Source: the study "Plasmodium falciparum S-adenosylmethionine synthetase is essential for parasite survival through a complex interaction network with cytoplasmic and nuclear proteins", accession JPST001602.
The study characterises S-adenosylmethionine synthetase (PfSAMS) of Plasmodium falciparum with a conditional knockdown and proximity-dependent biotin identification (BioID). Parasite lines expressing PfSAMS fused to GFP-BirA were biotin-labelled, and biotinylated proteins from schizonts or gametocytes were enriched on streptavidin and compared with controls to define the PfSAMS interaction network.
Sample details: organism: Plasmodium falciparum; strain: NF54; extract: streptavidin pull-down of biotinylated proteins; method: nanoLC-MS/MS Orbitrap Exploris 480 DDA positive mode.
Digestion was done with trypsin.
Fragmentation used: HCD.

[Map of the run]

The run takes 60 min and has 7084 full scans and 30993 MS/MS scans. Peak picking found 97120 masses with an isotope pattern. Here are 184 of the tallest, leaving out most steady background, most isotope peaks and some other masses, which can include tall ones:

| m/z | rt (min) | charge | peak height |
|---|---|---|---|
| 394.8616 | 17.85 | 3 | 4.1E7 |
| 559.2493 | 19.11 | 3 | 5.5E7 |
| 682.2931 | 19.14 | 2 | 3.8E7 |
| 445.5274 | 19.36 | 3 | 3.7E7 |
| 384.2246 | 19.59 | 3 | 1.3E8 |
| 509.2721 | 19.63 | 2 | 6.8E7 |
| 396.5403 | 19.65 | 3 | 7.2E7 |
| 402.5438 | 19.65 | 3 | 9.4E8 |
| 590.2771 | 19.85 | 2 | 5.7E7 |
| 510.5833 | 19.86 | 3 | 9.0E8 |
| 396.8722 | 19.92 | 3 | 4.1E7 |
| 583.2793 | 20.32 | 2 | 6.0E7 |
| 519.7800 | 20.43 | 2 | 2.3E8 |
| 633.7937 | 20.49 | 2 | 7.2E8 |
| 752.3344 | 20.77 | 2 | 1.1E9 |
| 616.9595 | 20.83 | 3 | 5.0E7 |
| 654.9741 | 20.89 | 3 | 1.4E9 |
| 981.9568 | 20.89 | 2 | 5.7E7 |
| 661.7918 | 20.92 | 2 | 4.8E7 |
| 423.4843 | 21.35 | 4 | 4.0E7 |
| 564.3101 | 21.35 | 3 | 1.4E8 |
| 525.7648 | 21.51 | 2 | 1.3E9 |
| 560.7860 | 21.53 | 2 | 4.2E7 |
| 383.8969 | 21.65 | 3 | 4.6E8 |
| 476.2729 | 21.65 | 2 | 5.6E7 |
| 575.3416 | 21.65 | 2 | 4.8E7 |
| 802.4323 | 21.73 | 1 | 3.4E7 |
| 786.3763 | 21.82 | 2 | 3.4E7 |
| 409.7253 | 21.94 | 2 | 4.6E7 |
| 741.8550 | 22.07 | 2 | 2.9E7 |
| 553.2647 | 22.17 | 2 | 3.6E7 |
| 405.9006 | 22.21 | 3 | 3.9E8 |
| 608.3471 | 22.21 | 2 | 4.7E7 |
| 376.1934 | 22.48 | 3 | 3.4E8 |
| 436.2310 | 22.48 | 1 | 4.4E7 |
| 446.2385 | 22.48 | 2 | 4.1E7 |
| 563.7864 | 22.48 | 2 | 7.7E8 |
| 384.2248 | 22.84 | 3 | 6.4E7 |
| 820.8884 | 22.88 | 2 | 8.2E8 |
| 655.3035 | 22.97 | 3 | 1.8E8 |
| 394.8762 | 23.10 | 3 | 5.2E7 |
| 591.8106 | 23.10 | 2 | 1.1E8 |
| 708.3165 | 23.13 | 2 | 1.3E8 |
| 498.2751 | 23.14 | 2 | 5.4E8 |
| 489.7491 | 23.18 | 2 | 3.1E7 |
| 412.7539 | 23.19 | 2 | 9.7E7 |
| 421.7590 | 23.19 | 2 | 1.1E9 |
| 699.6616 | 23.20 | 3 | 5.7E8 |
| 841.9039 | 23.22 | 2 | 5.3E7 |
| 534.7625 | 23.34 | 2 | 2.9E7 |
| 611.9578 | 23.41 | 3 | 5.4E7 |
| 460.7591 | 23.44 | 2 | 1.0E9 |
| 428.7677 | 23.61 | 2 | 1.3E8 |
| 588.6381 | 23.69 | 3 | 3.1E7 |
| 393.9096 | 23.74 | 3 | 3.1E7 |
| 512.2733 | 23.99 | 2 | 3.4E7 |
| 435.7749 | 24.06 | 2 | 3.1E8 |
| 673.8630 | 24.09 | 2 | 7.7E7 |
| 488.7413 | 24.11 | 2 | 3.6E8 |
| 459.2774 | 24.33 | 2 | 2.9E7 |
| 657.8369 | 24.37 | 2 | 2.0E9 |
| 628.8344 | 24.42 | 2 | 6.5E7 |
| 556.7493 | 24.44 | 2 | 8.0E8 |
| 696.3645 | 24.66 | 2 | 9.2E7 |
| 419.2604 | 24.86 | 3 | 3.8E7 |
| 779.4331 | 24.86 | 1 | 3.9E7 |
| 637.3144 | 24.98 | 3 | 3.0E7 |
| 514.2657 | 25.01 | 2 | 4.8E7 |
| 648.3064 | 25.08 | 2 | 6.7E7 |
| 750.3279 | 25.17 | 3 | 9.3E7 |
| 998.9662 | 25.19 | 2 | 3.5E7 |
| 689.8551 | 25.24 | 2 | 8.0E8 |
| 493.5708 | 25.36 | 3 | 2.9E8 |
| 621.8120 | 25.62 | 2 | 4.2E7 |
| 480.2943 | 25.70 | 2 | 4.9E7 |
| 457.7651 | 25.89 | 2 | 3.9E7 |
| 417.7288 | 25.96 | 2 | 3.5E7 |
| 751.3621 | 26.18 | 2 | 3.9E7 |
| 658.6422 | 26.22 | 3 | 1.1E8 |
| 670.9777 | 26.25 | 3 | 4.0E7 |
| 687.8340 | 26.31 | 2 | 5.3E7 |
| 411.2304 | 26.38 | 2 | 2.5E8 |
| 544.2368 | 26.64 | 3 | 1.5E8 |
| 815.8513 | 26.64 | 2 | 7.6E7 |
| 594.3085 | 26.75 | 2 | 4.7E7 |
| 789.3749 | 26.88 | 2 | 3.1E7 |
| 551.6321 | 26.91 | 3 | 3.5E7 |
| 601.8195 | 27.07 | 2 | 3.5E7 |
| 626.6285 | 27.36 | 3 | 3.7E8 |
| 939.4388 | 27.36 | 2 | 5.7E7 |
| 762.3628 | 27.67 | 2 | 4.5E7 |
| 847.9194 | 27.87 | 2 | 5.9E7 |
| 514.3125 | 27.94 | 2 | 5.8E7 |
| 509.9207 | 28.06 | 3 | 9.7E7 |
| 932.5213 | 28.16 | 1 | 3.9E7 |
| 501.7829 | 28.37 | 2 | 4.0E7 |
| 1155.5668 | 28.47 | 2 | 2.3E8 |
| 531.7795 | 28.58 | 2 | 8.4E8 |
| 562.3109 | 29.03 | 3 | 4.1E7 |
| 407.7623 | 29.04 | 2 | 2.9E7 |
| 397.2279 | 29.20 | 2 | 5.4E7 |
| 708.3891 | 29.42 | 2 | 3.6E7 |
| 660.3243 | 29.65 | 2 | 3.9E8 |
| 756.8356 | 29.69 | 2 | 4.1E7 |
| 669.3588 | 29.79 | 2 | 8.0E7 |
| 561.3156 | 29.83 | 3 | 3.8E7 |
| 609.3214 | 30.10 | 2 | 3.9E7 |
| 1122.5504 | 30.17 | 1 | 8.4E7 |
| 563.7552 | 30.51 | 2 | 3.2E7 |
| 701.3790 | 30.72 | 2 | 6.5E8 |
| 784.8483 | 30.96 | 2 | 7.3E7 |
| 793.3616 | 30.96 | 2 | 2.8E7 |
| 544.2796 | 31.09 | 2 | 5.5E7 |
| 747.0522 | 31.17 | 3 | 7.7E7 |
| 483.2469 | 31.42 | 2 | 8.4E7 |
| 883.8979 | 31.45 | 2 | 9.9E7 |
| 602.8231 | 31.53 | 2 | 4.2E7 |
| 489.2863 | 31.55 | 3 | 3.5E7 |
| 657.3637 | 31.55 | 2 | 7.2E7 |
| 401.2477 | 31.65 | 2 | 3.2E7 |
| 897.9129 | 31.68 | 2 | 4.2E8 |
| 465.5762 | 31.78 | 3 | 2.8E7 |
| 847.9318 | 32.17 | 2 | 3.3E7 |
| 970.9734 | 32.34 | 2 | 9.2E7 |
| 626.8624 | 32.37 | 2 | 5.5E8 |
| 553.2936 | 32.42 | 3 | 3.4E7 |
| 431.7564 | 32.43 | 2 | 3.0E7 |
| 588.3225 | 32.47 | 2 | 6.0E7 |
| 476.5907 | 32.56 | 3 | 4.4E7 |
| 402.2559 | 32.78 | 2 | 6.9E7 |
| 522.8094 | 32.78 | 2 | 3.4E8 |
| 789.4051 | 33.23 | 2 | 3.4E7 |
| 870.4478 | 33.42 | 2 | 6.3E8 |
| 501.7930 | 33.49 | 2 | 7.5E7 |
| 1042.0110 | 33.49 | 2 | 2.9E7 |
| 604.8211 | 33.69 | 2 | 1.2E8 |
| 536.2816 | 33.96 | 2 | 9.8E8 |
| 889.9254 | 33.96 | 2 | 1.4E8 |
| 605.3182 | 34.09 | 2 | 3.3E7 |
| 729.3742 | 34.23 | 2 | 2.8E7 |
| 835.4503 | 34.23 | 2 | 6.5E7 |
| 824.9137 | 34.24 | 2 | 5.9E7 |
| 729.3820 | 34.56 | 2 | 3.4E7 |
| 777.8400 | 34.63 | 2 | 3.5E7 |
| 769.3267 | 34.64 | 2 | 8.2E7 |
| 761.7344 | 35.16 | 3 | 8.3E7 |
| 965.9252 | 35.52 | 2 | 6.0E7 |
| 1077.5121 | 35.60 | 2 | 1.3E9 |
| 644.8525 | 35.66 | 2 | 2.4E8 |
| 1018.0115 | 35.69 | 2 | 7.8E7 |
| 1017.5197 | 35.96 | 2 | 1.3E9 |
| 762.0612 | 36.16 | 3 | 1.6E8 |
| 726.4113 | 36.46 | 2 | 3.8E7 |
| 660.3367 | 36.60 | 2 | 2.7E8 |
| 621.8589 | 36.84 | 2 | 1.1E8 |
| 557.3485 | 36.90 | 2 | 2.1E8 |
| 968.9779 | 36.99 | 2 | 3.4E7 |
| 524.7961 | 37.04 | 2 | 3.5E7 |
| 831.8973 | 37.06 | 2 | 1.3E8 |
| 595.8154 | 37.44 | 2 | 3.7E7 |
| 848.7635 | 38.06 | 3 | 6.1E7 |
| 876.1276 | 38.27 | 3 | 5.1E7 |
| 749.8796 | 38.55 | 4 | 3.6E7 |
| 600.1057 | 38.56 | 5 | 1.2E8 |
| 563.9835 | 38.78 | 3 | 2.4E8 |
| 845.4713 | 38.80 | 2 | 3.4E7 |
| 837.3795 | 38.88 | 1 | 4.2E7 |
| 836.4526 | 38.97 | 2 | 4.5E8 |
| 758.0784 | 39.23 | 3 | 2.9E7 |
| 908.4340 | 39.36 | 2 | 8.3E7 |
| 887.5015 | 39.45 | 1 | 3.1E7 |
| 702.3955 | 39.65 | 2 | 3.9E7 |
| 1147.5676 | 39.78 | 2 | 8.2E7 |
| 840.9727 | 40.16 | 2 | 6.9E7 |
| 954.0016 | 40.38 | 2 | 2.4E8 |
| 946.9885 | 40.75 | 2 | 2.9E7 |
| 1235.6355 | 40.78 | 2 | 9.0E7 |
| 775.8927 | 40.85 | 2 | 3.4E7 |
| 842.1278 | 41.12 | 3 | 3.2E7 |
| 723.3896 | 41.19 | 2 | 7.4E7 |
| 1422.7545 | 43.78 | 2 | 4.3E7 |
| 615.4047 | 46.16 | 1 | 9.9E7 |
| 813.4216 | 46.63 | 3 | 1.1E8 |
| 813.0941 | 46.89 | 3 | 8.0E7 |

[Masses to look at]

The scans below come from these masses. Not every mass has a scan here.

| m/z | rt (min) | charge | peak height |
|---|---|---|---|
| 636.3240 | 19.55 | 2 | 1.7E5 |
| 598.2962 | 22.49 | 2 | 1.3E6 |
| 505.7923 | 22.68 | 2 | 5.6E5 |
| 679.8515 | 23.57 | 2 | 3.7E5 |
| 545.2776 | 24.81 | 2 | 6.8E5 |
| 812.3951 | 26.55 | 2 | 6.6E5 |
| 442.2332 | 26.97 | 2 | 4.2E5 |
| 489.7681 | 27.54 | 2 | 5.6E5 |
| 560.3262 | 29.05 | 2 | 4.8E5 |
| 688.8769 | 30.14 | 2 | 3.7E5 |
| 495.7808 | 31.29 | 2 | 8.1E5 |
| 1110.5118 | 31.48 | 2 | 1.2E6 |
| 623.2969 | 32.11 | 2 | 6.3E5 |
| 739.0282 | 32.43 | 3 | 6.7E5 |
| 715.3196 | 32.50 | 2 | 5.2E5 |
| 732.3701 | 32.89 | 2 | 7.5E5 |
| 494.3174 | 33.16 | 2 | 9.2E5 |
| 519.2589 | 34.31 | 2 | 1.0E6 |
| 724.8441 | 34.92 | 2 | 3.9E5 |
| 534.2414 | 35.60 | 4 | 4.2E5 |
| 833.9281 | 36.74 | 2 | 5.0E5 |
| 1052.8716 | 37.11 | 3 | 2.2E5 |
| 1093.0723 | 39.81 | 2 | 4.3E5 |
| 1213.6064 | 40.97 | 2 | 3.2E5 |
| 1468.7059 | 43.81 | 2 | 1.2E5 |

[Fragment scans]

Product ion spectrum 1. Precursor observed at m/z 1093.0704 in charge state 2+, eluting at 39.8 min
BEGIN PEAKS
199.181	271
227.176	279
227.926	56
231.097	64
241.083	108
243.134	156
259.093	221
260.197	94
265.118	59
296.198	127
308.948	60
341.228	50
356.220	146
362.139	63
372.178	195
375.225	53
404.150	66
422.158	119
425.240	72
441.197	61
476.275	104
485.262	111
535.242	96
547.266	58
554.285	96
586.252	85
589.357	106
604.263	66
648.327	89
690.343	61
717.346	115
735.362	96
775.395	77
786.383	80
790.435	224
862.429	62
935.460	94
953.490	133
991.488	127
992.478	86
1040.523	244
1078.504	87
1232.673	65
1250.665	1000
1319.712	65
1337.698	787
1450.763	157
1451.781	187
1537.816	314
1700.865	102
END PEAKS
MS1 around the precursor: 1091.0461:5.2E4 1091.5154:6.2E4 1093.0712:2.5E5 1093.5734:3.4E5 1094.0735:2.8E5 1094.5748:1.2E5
Hits: {"ILEEYSLSPLSYSNLTDLK": "99%"}
Labelled peaks:
ion	m/z
y11	1250.665
y12	1337.698
y14	1537.816
b2	227.176
a2	199.181
y9	1040.523
y7	790.435
internal-EE	259.093
internal-LEE	372.178
y13	1450.763
internal-LE	243.134
b3	356.220
y8	953.490
internal-EEY	422.158
b6-H2O	717.346
b4	485.262
internal-EE-H2O	241.083
y5	589.357
y4	476.275
y15	1700.865
internal-LEEY	535.242
b6	735.362
y2	260.197
b8	935.460
b5	648.327
y11-H2O	1232.673
internal-EE-CO	231.097
y3	375.225

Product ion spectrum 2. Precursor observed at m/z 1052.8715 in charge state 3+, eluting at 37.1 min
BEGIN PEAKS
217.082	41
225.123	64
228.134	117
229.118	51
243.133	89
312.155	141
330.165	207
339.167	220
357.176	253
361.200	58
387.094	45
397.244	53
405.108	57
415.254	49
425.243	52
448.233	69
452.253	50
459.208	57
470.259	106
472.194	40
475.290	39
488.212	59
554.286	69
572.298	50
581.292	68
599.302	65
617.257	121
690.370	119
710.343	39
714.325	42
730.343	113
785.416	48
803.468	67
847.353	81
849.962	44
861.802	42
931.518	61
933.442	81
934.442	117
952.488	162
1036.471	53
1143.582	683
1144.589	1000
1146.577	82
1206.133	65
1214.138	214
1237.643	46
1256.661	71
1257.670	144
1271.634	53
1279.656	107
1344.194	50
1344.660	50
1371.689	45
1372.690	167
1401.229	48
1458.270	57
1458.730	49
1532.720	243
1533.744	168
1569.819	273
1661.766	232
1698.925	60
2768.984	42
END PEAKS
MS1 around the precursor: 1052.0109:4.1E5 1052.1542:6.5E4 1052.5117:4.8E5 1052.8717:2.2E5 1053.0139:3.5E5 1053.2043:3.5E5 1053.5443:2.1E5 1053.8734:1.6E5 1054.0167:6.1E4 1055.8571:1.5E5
Hits: {"EINLEMPFNEEIKPNDVNVQITNTNIK": "90%"}
Labelled peaks:
ion	m/z
y14	1569.819
b3	357.176
b3-H2O	339.167
y21^2	1214.138
internal-PFNEE	617.257
y6	690.370
b6	730.343
y22^2	1279.656
b4	470.259
b2	243.133
b5-H2O	581.292
y7	803.468
b5	599.302
b2-H2O	225.123
y8	931.518
internal-PFNE	488.212
y5-NH3	572.298
b4-H2O	452.253
y14^2	785.416
y4	475.290

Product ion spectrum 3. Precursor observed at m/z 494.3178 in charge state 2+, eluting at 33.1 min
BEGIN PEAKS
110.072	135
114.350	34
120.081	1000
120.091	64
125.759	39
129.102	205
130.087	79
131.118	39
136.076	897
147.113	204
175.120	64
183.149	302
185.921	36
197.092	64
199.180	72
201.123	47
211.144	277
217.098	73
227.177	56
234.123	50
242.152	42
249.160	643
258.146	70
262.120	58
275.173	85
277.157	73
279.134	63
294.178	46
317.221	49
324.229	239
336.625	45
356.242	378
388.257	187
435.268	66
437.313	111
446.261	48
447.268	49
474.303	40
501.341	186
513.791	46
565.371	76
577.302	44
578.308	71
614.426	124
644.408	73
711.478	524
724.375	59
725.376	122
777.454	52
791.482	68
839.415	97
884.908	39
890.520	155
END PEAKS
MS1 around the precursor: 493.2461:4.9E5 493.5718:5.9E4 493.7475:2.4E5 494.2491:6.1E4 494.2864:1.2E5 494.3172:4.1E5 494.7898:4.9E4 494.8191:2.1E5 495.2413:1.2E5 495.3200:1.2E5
Hits: {"YIPLILQK": "98%"}
Labelled peaks:
ion	m/z
immonium Y	136.076
a2	249.160
y6	711.478
y6^2	356.242
internal-IP-CO	183.149
internal-IP	211.144
internal-IPL	324.229
y1-H2O	129.102
y1	147.113
y3	388.257
y4	501.341
y5	614.426
internal-IPLI	437.313
y2	275.173
y1-NH3	130.087
internal-PLILQ	565.371
b2	277.157
internal-LI-CO	199.180
y2-NH3	258.146
internal-LI	227.177
internal-LQ	242.152
Probable co-eluting peptide: FNFMEGLK [z=2] - b2 262.120, y3 317.221, y4 446.261, y5 577.302, y6 724.375

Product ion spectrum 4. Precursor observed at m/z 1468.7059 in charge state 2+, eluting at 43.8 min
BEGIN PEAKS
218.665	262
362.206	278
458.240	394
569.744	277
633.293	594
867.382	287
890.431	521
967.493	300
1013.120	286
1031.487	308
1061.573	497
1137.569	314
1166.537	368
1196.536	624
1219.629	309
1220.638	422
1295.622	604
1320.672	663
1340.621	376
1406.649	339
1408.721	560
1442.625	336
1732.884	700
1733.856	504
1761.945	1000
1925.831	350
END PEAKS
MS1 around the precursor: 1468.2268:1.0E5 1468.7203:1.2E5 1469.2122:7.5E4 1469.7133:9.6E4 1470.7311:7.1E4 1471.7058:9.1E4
Hits: {"SLWAFGPEN[+0.9840]NSPNILVDDSLFQETNK": "40%", "SLWAFGPENN[+0.9840]SPNILVDDSLFQETNK": "30%", "SLWAFGPENNSPN[+0.9840]ILVDDSLFQETNK": "10%", "SLWAFGPENNSPNILVDDSLFQETNK picked at isotope +1": "10%"}
Labelled peaks under the best match:
ion	m/z
y15	1732.884
y10	1196.536
y11	1295.622
y12	1408.721
b4	458.240
y21^2	1166.537
y17^2	967.493
y3	362.206

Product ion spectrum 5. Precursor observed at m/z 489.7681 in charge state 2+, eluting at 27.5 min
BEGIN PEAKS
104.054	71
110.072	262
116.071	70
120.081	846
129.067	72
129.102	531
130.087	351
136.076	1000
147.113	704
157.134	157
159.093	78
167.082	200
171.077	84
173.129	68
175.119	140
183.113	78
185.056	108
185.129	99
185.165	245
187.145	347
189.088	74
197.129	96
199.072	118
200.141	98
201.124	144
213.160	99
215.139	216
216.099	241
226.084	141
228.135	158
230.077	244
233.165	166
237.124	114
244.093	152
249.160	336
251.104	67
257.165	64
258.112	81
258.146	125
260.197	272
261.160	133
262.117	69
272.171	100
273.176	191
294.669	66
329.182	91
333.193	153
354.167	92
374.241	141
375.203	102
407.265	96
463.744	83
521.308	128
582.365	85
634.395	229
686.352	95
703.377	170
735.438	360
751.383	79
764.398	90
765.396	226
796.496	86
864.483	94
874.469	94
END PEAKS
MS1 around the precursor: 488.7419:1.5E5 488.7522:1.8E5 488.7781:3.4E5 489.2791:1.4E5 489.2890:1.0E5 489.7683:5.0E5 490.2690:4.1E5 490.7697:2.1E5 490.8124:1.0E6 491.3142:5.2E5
Hits: {"NETLNFLK": "75%", "NETLNFIK": "20%"}
Labelled peaks under the best match:
ion	m/z
immonium F	120.081
y1	147.113
y1-H2O	129.102
y6	735.438
y1-NH3	130.087
y2	260.197
a2	216.099
y5	634.395
b2	244.093
b2-H2O	226.084
y4^2	261.160
y4	521.308
internal-LNF	375.203
y3	407.265
y7	864.483
internal-TLN	329.182

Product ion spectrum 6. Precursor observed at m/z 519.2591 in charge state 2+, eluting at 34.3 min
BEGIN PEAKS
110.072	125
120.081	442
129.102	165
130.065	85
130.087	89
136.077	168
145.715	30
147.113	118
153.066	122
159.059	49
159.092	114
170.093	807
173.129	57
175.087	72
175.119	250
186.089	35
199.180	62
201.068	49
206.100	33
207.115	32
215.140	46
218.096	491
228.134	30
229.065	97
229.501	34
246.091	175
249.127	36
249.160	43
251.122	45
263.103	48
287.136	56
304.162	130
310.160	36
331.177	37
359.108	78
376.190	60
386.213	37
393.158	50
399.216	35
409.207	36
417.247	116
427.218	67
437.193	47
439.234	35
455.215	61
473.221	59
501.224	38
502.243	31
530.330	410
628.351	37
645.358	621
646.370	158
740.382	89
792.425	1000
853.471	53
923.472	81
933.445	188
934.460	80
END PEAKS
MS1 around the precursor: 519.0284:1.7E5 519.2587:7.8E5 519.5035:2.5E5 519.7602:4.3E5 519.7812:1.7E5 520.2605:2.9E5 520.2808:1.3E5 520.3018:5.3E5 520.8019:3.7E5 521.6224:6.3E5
Hits: {"NMFDLIER": "99%"}
Labelled peaks:
ion	m/z
y6	792.425
y5	645.358
a2	218.096
immonium F	120.081
y4	530.330
y1	175.119
b2	246.091
y2	304.162
y3	417.247
b2-NH3	229.065
y7	923.472
internal-FDL	376.190
y2-NH3	287.136
b3	393.158
internal-FD	263.103

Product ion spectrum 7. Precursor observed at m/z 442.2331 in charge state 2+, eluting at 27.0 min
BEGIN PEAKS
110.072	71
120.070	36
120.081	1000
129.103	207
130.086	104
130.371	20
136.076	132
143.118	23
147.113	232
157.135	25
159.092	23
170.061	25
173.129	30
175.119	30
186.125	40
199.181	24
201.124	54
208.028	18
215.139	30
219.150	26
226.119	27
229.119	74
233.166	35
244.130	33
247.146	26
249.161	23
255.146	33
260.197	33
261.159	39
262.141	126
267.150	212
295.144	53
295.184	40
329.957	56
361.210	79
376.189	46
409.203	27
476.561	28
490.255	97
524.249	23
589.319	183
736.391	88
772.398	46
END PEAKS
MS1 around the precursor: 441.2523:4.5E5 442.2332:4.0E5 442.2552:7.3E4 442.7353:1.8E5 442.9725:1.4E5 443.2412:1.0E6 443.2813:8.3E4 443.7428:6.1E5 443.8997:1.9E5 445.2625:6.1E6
Hits: {"FFVEVDK": "99%"}
Labelled peaks:
ion	m/z
immonium F	120.081
y1	147.113
a2	267.150
y1-H2O	129.103
y5	589.319
y2	262.141
y1-NH3	130.086
y4	490.255
y6	736.391
y3	361.210
internal-VE	229.119
internal-VE-CO	201.124
b2	295.144
internal-FVE	376.189
y2-H2O	244.130
internal-FV	247.146
internal-FV-CO	219.150

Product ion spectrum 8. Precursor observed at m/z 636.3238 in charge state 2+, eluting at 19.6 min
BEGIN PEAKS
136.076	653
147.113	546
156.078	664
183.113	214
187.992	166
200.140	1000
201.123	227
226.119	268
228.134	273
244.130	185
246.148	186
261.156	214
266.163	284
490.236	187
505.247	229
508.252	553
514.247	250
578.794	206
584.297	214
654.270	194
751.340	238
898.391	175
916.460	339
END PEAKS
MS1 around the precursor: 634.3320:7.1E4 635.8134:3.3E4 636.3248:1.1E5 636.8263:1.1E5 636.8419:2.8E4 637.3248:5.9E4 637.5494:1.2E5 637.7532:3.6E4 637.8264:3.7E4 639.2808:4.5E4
Hits: {"NIQHEEFLNK": "99%"}
Labelled peaks:
ion	m/z
a2	200.140
internal-IQHE	508.252
y1	147.113
y7	916.460
b2	228.134
y8-NH3^2	514.247
b6	751.340
y2	261.156
y2-NH3	244.130

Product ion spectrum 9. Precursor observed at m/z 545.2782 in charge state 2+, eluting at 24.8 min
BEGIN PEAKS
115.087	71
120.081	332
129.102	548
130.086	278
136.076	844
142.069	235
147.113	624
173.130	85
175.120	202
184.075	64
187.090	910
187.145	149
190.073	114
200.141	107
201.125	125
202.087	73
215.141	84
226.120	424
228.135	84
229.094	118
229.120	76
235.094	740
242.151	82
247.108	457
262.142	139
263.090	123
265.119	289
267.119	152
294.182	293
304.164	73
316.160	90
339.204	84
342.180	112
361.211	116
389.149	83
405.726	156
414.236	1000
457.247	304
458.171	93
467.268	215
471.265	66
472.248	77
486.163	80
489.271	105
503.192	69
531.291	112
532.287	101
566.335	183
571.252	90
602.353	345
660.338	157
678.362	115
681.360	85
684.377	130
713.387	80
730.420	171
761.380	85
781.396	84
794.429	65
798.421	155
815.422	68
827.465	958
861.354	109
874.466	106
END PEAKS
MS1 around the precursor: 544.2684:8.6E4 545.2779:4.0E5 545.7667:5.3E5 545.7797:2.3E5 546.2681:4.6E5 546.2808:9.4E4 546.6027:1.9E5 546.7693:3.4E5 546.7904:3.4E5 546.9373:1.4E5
Hits: {"MMPQIQVDK": "99%"}
Labelled peaks:
ion	m/z
y7^2	414.236
y7	827.465
a2	235.094
y1	147.113
y1-H2O	129.102
y5	602.353
y1-NH3	130.086
internal-PQIQ	467.268
internal-PQIQV	566.335
y6	730.420
y7-NH3^2	405.726
y2	262.142
b2	263.090
y3	361.211
y4	489.271
internal-PQIQVD	681.360
internal-PQI	339.204
y6-NH3	713.387
y4-NH3	472.248
y4-H2O	471.265

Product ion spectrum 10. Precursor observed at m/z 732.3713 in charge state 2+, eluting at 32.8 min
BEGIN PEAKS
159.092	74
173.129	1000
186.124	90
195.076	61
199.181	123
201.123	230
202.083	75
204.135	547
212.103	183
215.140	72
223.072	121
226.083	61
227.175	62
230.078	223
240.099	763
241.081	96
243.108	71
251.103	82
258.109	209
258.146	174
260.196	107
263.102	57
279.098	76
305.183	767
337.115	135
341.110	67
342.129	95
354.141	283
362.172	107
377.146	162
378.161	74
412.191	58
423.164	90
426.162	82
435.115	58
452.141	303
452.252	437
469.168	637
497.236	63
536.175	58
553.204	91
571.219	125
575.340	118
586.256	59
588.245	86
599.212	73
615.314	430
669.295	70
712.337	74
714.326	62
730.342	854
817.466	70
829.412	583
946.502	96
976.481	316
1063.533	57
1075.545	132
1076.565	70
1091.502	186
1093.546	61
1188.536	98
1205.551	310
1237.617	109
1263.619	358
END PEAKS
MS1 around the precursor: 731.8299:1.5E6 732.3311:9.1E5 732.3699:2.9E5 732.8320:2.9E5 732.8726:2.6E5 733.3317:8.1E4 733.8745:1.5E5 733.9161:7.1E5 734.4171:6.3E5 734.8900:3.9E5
Hits: {"TVGMEEELSLDIK": "90%"}
Labelled peaks:
ion	m/z
a2	173.129
y11	1263.619
b2	201.123
b3	258.146
y9	1075.545
y5	575.340
y2	260.196
y8	946.502
y7	817.466

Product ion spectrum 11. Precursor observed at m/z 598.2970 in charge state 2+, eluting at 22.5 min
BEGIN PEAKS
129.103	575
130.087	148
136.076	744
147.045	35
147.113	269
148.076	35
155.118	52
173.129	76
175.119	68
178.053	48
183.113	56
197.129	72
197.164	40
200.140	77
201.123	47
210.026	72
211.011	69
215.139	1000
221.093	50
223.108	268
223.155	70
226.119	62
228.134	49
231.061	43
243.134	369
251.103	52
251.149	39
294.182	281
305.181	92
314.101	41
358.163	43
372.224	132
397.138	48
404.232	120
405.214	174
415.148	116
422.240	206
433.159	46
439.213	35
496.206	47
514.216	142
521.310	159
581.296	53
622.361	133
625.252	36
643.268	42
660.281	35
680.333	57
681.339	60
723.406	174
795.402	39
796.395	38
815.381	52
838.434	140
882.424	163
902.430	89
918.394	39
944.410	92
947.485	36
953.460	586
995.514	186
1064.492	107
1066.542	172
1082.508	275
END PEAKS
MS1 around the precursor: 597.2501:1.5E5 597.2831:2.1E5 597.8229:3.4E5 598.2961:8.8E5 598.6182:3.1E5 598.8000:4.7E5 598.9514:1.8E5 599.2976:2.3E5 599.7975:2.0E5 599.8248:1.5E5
Hits: {"LEDDTTVQFK": "99%"}
Labelled peaks:
ion	m/z
a2	215.139
y8	953.460
y1-H2O	129.103
b2	243.134
y2	294.182
y9	1082.508
y1	147.113
y3	422.240
y6	723.406
y3-NH3	405.214
y4	521.310
y1-NH3	130.087
y7	838.434
y5	622.361
y3-H2O	404.232
y9-H2O	1064.492
internal-TV-CO	173.129
internal-TV-H2O	183.113
internal-VQ	228.134
internal-TV	201.123
internal-DDTT	433.159
internal-DD	231.061
b3	358.163
Probable co-eluting peptide: KAISDVFEGTK [z=2] - b2 200.140, y3 305.181, y5 581.296, y8 882.424, b9 947.485, y9 995.514, y10 1066.542

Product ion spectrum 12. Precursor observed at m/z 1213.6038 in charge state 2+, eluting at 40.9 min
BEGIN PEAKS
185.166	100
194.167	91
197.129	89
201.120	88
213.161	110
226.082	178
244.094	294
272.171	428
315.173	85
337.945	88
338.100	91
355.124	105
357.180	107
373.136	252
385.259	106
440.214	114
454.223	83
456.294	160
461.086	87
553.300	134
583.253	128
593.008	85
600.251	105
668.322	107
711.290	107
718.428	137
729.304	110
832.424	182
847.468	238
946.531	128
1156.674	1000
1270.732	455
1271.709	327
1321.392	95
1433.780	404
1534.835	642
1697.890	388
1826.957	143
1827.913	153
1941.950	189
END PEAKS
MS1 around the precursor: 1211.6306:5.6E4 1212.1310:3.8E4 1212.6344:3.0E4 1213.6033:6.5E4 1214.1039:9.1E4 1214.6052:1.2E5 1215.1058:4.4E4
Hits: {"ENELNEYTYNPIVEYVALPR": "99%"}
Labelled peaks:
ion	m/z
y10	1156.674
y13	1534.835
y11	1270.732
y2	272.171
y12	1433.780
y14	1697.890
b2	244.094
b3	373.136
y7	847.468
b2-H2O	226.082
y4	456.294
y15	1826.957
y6	718.428
y8	946.531
internal-IV	213.161
b6	729.304
b6-H2O	711.290
internal-NEL	357.180
y3	385.259
b3-H2O	355.124
b5	600.251
internal-IV-CO	185.166

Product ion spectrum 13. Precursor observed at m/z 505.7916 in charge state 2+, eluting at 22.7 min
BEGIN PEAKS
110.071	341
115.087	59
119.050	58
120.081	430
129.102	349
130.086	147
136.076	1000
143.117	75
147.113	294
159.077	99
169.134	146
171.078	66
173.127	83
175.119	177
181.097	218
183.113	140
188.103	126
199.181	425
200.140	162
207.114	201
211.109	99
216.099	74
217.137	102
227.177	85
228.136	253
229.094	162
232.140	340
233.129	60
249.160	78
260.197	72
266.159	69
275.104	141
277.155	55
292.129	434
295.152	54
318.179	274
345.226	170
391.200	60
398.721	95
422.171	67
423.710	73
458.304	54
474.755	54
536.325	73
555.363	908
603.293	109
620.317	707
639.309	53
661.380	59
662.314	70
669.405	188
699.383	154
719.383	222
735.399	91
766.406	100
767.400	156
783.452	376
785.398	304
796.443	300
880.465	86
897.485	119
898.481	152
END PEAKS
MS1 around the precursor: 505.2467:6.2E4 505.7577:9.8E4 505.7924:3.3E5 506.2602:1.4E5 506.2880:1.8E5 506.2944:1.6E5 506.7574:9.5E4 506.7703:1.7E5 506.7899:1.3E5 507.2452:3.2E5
Hits: {"LNNNPLIGR": "99%"}
Labelled peaks:
ion	m/z
y5	555.363
y7	783.452
y2	232.140
b2	228.136
y6	669.405
y1	175.119
y3	345.226
a2	200.140
y8	897.485
y7-NH3	766.406
b2-NH3	211.109
y8-NH3	880.465
y4	458.304

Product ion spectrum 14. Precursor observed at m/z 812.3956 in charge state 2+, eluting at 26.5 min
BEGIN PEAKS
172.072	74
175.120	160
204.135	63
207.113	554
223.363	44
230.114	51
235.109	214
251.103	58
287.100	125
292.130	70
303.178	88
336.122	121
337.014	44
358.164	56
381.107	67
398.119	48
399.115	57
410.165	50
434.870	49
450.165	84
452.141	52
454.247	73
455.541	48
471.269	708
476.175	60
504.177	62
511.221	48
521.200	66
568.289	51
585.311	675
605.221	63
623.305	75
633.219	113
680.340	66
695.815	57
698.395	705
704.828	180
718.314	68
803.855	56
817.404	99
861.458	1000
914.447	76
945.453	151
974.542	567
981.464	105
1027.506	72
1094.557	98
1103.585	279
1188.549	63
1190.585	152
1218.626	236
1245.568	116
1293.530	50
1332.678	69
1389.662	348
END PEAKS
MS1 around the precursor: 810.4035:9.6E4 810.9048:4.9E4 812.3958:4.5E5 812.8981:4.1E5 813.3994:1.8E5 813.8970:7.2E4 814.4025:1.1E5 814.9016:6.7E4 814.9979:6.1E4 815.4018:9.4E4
Hits: {"AYGNDELYLNPAQR": "99%"}
Labelled peaks:
ion	m/z
y7	861.458
y4	471.269
y6	698.395
y5	585.311
y8	974.542
a2	207.113
y9	1103.585
b2	235.109
y1	175.120
internal-GND	287.100
b6-NH3	633.219
y2	303.178
internal-YGND	450.165
internal-GN	172.072
y4-NH3	454.247
b3	292.130
b5	521.200
b5-NH3	504.177
internal-DEL	358.164
y5-NH3	568.289

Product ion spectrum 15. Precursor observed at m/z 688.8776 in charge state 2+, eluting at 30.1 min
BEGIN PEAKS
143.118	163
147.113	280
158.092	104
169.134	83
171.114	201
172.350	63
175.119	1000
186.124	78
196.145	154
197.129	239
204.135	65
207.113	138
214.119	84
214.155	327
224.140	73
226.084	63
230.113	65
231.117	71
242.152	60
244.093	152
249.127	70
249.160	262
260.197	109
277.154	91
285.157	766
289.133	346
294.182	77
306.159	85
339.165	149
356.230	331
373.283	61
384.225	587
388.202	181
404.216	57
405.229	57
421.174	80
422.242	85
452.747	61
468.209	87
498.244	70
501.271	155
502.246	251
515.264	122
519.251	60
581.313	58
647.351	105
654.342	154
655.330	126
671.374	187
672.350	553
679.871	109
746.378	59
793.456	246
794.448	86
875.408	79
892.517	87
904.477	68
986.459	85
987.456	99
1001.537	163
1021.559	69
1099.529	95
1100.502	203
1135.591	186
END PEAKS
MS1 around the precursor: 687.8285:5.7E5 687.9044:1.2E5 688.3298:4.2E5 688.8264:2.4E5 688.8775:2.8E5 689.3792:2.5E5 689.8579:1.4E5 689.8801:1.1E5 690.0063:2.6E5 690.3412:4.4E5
Hits: {"QINEVYEQIIK": "99%"}
Labelled peaks:
ion	m/z
a2	214.155
y1	147.113
y6	793.456
y9	1135.591
b3-NH3	339.165
y2	260.197
parent-H2O^2	679.871
b8-NH3	987.456
b9-H2O	1099.529
y7	892.517
b4-NH3	468.209
b8-H2O	986.459
internal-YEQ	421.174
b2-H2O	224.140
y8	1021.559
y3	373.283
b2	242.152

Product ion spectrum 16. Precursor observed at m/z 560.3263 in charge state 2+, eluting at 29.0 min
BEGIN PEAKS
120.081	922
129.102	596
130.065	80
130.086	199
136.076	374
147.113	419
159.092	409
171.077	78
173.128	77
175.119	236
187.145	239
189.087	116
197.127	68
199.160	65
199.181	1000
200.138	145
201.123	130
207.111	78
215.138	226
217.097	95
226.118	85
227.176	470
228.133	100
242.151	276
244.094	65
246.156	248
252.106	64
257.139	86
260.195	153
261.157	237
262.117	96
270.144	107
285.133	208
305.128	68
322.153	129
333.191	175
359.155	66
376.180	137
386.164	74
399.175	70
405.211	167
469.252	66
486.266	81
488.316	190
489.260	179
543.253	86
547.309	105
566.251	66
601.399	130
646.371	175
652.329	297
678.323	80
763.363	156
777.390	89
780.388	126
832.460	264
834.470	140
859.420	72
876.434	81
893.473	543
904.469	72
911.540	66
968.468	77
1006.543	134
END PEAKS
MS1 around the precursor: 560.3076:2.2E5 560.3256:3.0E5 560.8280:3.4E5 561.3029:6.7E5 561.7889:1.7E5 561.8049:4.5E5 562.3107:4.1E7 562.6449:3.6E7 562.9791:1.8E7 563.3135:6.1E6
Hits: {"IILQYIDNK": "99%"}
Labelled peaks:
ion	m/z
a2	199.181
y1-H2O	129.102
y7	893.473
b2	227.176
y1	147.113
immonium Y	136.076
y5	652.329
y2	261.157
y1-NH3	130.086
y4	489.260
internal-LQY	405.211
y6-NH3	763.363
y3	376.180
y8	1006.543
y6	780.388
y7-NH3	876.434
y3-NH3	359.155

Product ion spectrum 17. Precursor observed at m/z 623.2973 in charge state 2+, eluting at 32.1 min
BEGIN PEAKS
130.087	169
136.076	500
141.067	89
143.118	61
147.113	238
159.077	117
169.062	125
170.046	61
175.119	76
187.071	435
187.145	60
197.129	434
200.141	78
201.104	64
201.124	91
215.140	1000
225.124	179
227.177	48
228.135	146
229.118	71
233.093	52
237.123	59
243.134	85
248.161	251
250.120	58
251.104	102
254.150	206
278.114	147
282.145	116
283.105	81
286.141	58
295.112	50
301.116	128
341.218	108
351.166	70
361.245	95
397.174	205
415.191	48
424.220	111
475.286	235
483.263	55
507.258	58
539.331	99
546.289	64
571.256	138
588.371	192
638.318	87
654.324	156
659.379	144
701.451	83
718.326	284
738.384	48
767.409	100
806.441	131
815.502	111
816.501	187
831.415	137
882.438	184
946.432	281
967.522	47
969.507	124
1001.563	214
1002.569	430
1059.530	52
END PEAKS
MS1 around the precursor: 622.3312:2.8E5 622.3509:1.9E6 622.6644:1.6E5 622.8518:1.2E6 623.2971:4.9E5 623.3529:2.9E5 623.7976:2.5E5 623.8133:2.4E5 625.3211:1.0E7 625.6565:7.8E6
Hits: {"EGIDLFM[+15.9949]NYK": "99%"}
Labelled peaks:
ion	m/z
immonium Y	136.076
b2	187.071
y5	718.326
y7	946.432
y1	147.113
b4-H2O	397.174
y7-CH4SO	882.438
y1-NH3	130.087
y5-CH4SO	654.324
y4	571.256
y6	831.415
b2-H2O	169.062
a2	159.077
b3-H2O	282.145
y3	424.220
y6-CH4SO	767.409
internal-GID	286.141
y4-CH4SO	507.258
y8	1059.530
Probable co-eluting peptide: EIGENLLNITK [z=2] - b2 243.134, y2 248.161, y3 361.245, y4 475.286, y5 588.371, y7 815.502, y9 1001.563

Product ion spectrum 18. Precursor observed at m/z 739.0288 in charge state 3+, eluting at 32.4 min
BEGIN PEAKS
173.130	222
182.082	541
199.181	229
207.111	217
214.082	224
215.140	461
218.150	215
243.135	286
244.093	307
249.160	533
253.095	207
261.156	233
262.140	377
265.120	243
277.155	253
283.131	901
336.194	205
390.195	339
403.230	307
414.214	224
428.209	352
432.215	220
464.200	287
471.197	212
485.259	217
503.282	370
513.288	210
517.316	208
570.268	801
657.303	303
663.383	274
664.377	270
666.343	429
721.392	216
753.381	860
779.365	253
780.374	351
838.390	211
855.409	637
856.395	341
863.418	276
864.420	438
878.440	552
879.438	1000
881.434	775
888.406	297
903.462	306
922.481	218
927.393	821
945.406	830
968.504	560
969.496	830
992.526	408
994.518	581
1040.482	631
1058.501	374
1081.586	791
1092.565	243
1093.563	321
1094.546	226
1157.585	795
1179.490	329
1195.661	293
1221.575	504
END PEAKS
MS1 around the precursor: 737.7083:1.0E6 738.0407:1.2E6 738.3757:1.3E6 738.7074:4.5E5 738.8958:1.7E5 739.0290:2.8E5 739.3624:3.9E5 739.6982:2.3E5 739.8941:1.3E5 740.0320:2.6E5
Hits: {"HDFAVSGSGSIYIQSYLQDK": "99%"}
Labelled peaks:
ion	m/z
y6	753.381
b10	945.406
b10-H2O	927.393
b5	570.268
y9	1157.585
y7	881.434
b11-H2O	1040.482
y8	994.518
internal-IY-CO	249.160
b12	1221.575
y7-NH3	864.420
y5	666.343
y2	262.140
b11	1058.501
y4	503.282
y3	390.195
internal-QD	244.093
b6	657.303
b10-H2O^2	464.200
y4-H2O^2	243.135
y7-H2O	863.418
internal-IY	277.155
y7-H2O^2	432.215
b4	471.197
b2	253.095

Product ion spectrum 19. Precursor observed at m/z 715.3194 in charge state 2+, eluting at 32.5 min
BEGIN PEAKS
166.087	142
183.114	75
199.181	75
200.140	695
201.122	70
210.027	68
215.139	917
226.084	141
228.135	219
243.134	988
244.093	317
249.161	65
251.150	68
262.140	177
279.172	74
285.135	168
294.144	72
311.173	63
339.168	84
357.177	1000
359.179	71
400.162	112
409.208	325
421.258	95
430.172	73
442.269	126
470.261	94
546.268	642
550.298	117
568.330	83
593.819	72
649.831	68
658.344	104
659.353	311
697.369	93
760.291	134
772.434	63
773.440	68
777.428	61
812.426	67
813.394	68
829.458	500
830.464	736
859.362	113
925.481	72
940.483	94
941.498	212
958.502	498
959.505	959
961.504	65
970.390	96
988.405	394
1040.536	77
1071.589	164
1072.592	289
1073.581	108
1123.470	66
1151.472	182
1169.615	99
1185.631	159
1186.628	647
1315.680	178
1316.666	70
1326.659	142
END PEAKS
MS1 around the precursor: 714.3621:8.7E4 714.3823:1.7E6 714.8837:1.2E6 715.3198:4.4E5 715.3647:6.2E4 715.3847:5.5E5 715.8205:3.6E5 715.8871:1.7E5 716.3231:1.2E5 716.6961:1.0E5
Hits: {"EYHNTDVEYIF": "90%"}
Labelled peaks:
ion	m/z
b8	988.405
b9	1151.472
y1	166.087
b6	760.291
b7	859.362
b8-H2O	970.390
y2	279.172
b3	430.172
a9	1123.470
Probable co-eluting peptide: IENIEGIIHFDK [z=2] - b2 243.134, y2 262.140, b3 357.177, y3 409.208, b4 470.261, y4 546.268, y5 659.353, y6 772.434, y7 829.458, y8 958.502, y9 1071.589, y10 1185.631

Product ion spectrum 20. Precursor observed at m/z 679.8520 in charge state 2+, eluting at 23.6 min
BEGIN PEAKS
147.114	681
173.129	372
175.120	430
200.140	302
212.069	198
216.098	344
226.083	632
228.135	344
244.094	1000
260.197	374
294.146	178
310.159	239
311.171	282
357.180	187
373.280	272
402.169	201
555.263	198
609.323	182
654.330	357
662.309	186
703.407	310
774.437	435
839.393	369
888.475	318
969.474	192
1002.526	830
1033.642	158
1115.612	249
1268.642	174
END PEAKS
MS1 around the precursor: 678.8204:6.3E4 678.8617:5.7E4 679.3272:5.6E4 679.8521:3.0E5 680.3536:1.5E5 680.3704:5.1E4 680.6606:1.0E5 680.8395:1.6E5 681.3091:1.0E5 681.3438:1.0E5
Hits: {"ENINNATNDIIK": "99%"}
Labelled peaks:
ion	m/z
b2	244.094
y9	1002.526
y1	147.114
b2-H2O	226.083
y7	774.437
y2	260.197
internal-NI	228.135
a2	216.098
y8	888.475
y6	703.407
internal-NI-CO	200.140
y3	373.280
y10	1115.612
b3	357.180

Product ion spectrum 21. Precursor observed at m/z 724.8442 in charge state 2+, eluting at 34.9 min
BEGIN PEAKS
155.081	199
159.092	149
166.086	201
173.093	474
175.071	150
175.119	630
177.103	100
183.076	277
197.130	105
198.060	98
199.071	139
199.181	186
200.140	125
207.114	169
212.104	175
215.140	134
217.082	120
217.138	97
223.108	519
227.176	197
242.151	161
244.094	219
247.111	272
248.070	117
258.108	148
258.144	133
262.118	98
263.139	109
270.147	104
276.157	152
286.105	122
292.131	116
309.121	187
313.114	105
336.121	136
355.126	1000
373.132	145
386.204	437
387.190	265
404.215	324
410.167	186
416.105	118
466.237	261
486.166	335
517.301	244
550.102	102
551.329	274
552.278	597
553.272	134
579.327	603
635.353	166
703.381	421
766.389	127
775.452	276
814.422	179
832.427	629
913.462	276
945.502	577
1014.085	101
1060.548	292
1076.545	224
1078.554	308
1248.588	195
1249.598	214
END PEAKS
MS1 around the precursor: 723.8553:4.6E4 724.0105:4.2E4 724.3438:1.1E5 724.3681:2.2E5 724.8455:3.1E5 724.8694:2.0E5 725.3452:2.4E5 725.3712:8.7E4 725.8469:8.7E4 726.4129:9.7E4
Hits: {"EAGDMLEWIQEK": "99%"}
Labelled peaks:
ion	m/z
b4-H2O	355.126
y6	832.427
y7	945.502
a2	173.093
y3-H2O	386.204
y5	703.381
b5-H2O	486.166
y3	404.215
b2-H2O	183.076
y3-NH3	387.190
y4	517.301
y8	1076.545
internal-AGD	244.094
y10 isotope	1249.598
y10	1248.588
y6-H2O	814.422
internal-IQ	242.151
y2	276.157
immonium W	159.092
b3	258.108
b4	373.132
y2-H2O	258.144

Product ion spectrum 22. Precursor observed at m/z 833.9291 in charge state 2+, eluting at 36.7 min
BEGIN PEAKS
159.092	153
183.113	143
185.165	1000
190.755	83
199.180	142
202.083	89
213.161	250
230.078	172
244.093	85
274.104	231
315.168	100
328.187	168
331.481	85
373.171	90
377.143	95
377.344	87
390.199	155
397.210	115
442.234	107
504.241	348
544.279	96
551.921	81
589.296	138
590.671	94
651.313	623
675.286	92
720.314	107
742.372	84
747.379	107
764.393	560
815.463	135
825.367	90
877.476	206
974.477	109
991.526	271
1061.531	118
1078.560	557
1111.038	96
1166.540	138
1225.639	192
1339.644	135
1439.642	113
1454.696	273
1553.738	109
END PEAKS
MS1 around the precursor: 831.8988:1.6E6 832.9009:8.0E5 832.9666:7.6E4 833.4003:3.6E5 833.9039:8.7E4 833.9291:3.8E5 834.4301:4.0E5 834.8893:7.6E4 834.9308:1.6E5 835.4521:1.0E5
Hits: {"LVDNFSNILFNNEK": "99%"}
Labelled peaks:
ion	m/z
a2	185.165
y5	651.313
y6	764.393
y9	1078.560
y4	504.241
y12	1454.696
y8	991.526
b2	213.161
y7	877.476
y10	1225.639
internal-DN	230.078
b3	328.187
y3	390.199
b5	589.296
y11	1339.644
y9-NH3	1061.531
y13	1553.738
y8-NH3	974.477
y6-NH3	747.379
b4	442.234
internal-SNI	315.168
internal-DNF	377.143
y3-NH3	373.171
internal-SN	202.083
internal-NE	244.093

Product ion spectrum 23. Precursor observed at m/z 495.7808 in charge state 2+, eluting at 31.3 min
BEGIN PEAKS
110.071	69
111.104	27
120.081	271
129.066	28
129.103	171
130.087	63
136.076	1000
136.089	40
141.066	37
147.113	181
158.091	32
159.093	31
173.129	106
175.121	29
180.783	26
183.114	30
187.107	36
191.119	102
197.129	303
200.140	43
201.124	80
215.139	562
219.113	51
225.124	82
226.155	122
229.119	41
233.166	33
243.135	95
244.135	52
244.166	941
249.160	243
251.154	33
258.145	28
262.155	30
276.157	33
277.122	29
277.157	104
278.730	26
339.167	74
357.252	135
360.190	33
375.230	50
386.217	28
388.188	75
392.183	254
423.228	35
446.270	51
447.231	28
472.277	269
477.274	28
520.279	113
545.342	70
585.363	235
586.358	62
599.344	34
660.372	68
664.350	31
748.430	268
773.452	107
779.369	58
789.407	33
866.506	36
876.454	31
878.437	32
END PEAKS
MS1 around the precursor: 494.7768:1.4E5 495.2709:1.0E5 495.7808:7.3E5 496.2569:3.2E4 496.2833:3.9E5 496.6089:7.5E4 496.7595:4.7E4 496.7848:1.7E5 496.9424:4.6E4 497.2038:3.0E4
Hits: {"ELYIDIPK": "99%"}
Labelled peaks:
ion	m/z
immonium Y	136.076
y2	244.166
a2	215.139
y4	472.277
y6	748.430
internal-YID	392.183
internal-LY-CO	249.160
y5	585.363
y1	147.113
y1-H2O	129.103
y3	357.252
y2-H2O	226.155
internal-LY	277.157
b2	243.135
b2-H2O	225.124
internal-ID-CO	201.124
b3-H2O	388.188
y1-NH3	130.087
internal-ID	229.119

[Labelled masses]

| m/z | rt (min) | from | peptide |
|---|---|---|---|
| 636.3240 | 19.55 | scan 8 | NIQHEEFLNK |
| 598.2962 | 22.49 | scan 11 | LEDDTTVQFK |
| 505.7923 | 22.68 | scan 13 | LNNNPLIGR |
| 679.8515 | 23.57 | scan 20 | ENINNATNDIIK |
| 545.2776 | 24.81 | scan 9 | MMPQIQVDK |
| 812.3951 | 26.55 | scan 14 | AYGNDELYLNPAQR |
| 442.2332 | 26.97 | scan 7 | FFVEVDK |
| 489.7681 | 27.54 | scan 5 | NETLNFLK (I or L uncertain) |
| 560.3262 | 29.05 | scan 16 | IILQYIDNK |
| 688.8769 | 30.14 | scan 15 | QINEVYEQIIK |
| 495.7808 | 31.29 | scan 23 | ELYIDIPK |
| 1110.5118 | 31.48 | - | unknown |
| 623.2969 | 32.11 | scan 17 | EGIDLFM[+15.9949]NYK |
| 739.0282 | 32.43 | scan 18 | HDFAVSGSGSIYIQSYLQDK |
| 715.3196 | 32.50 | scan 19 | EYHNTDVEYIF |
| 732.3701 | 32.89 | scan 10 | TVGMEEELSLDIK |
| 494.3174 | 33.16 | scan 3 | YIPLILQK |
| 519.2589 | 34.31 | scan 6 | NMFDLIER |
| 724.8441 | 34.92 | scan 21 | EAGDMLEWIQEK |
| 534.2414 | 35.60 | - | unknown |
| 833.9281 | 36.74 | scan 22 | LVDNFSNILFNNEK |
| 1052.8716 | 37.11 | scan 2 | EINLEMPFNEEIKPNDVNVQITNTNIK |
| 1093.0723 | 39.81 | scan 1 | ILEEYSLSPLSYSNLTDLK |
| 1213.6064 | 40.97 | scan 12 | ENELNEYTYNPIVEYVALPR |
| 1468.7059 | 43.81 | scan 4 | SLWAFGPEN[+0.9840]NSPNILVDDSLFQETNK (uncertain) |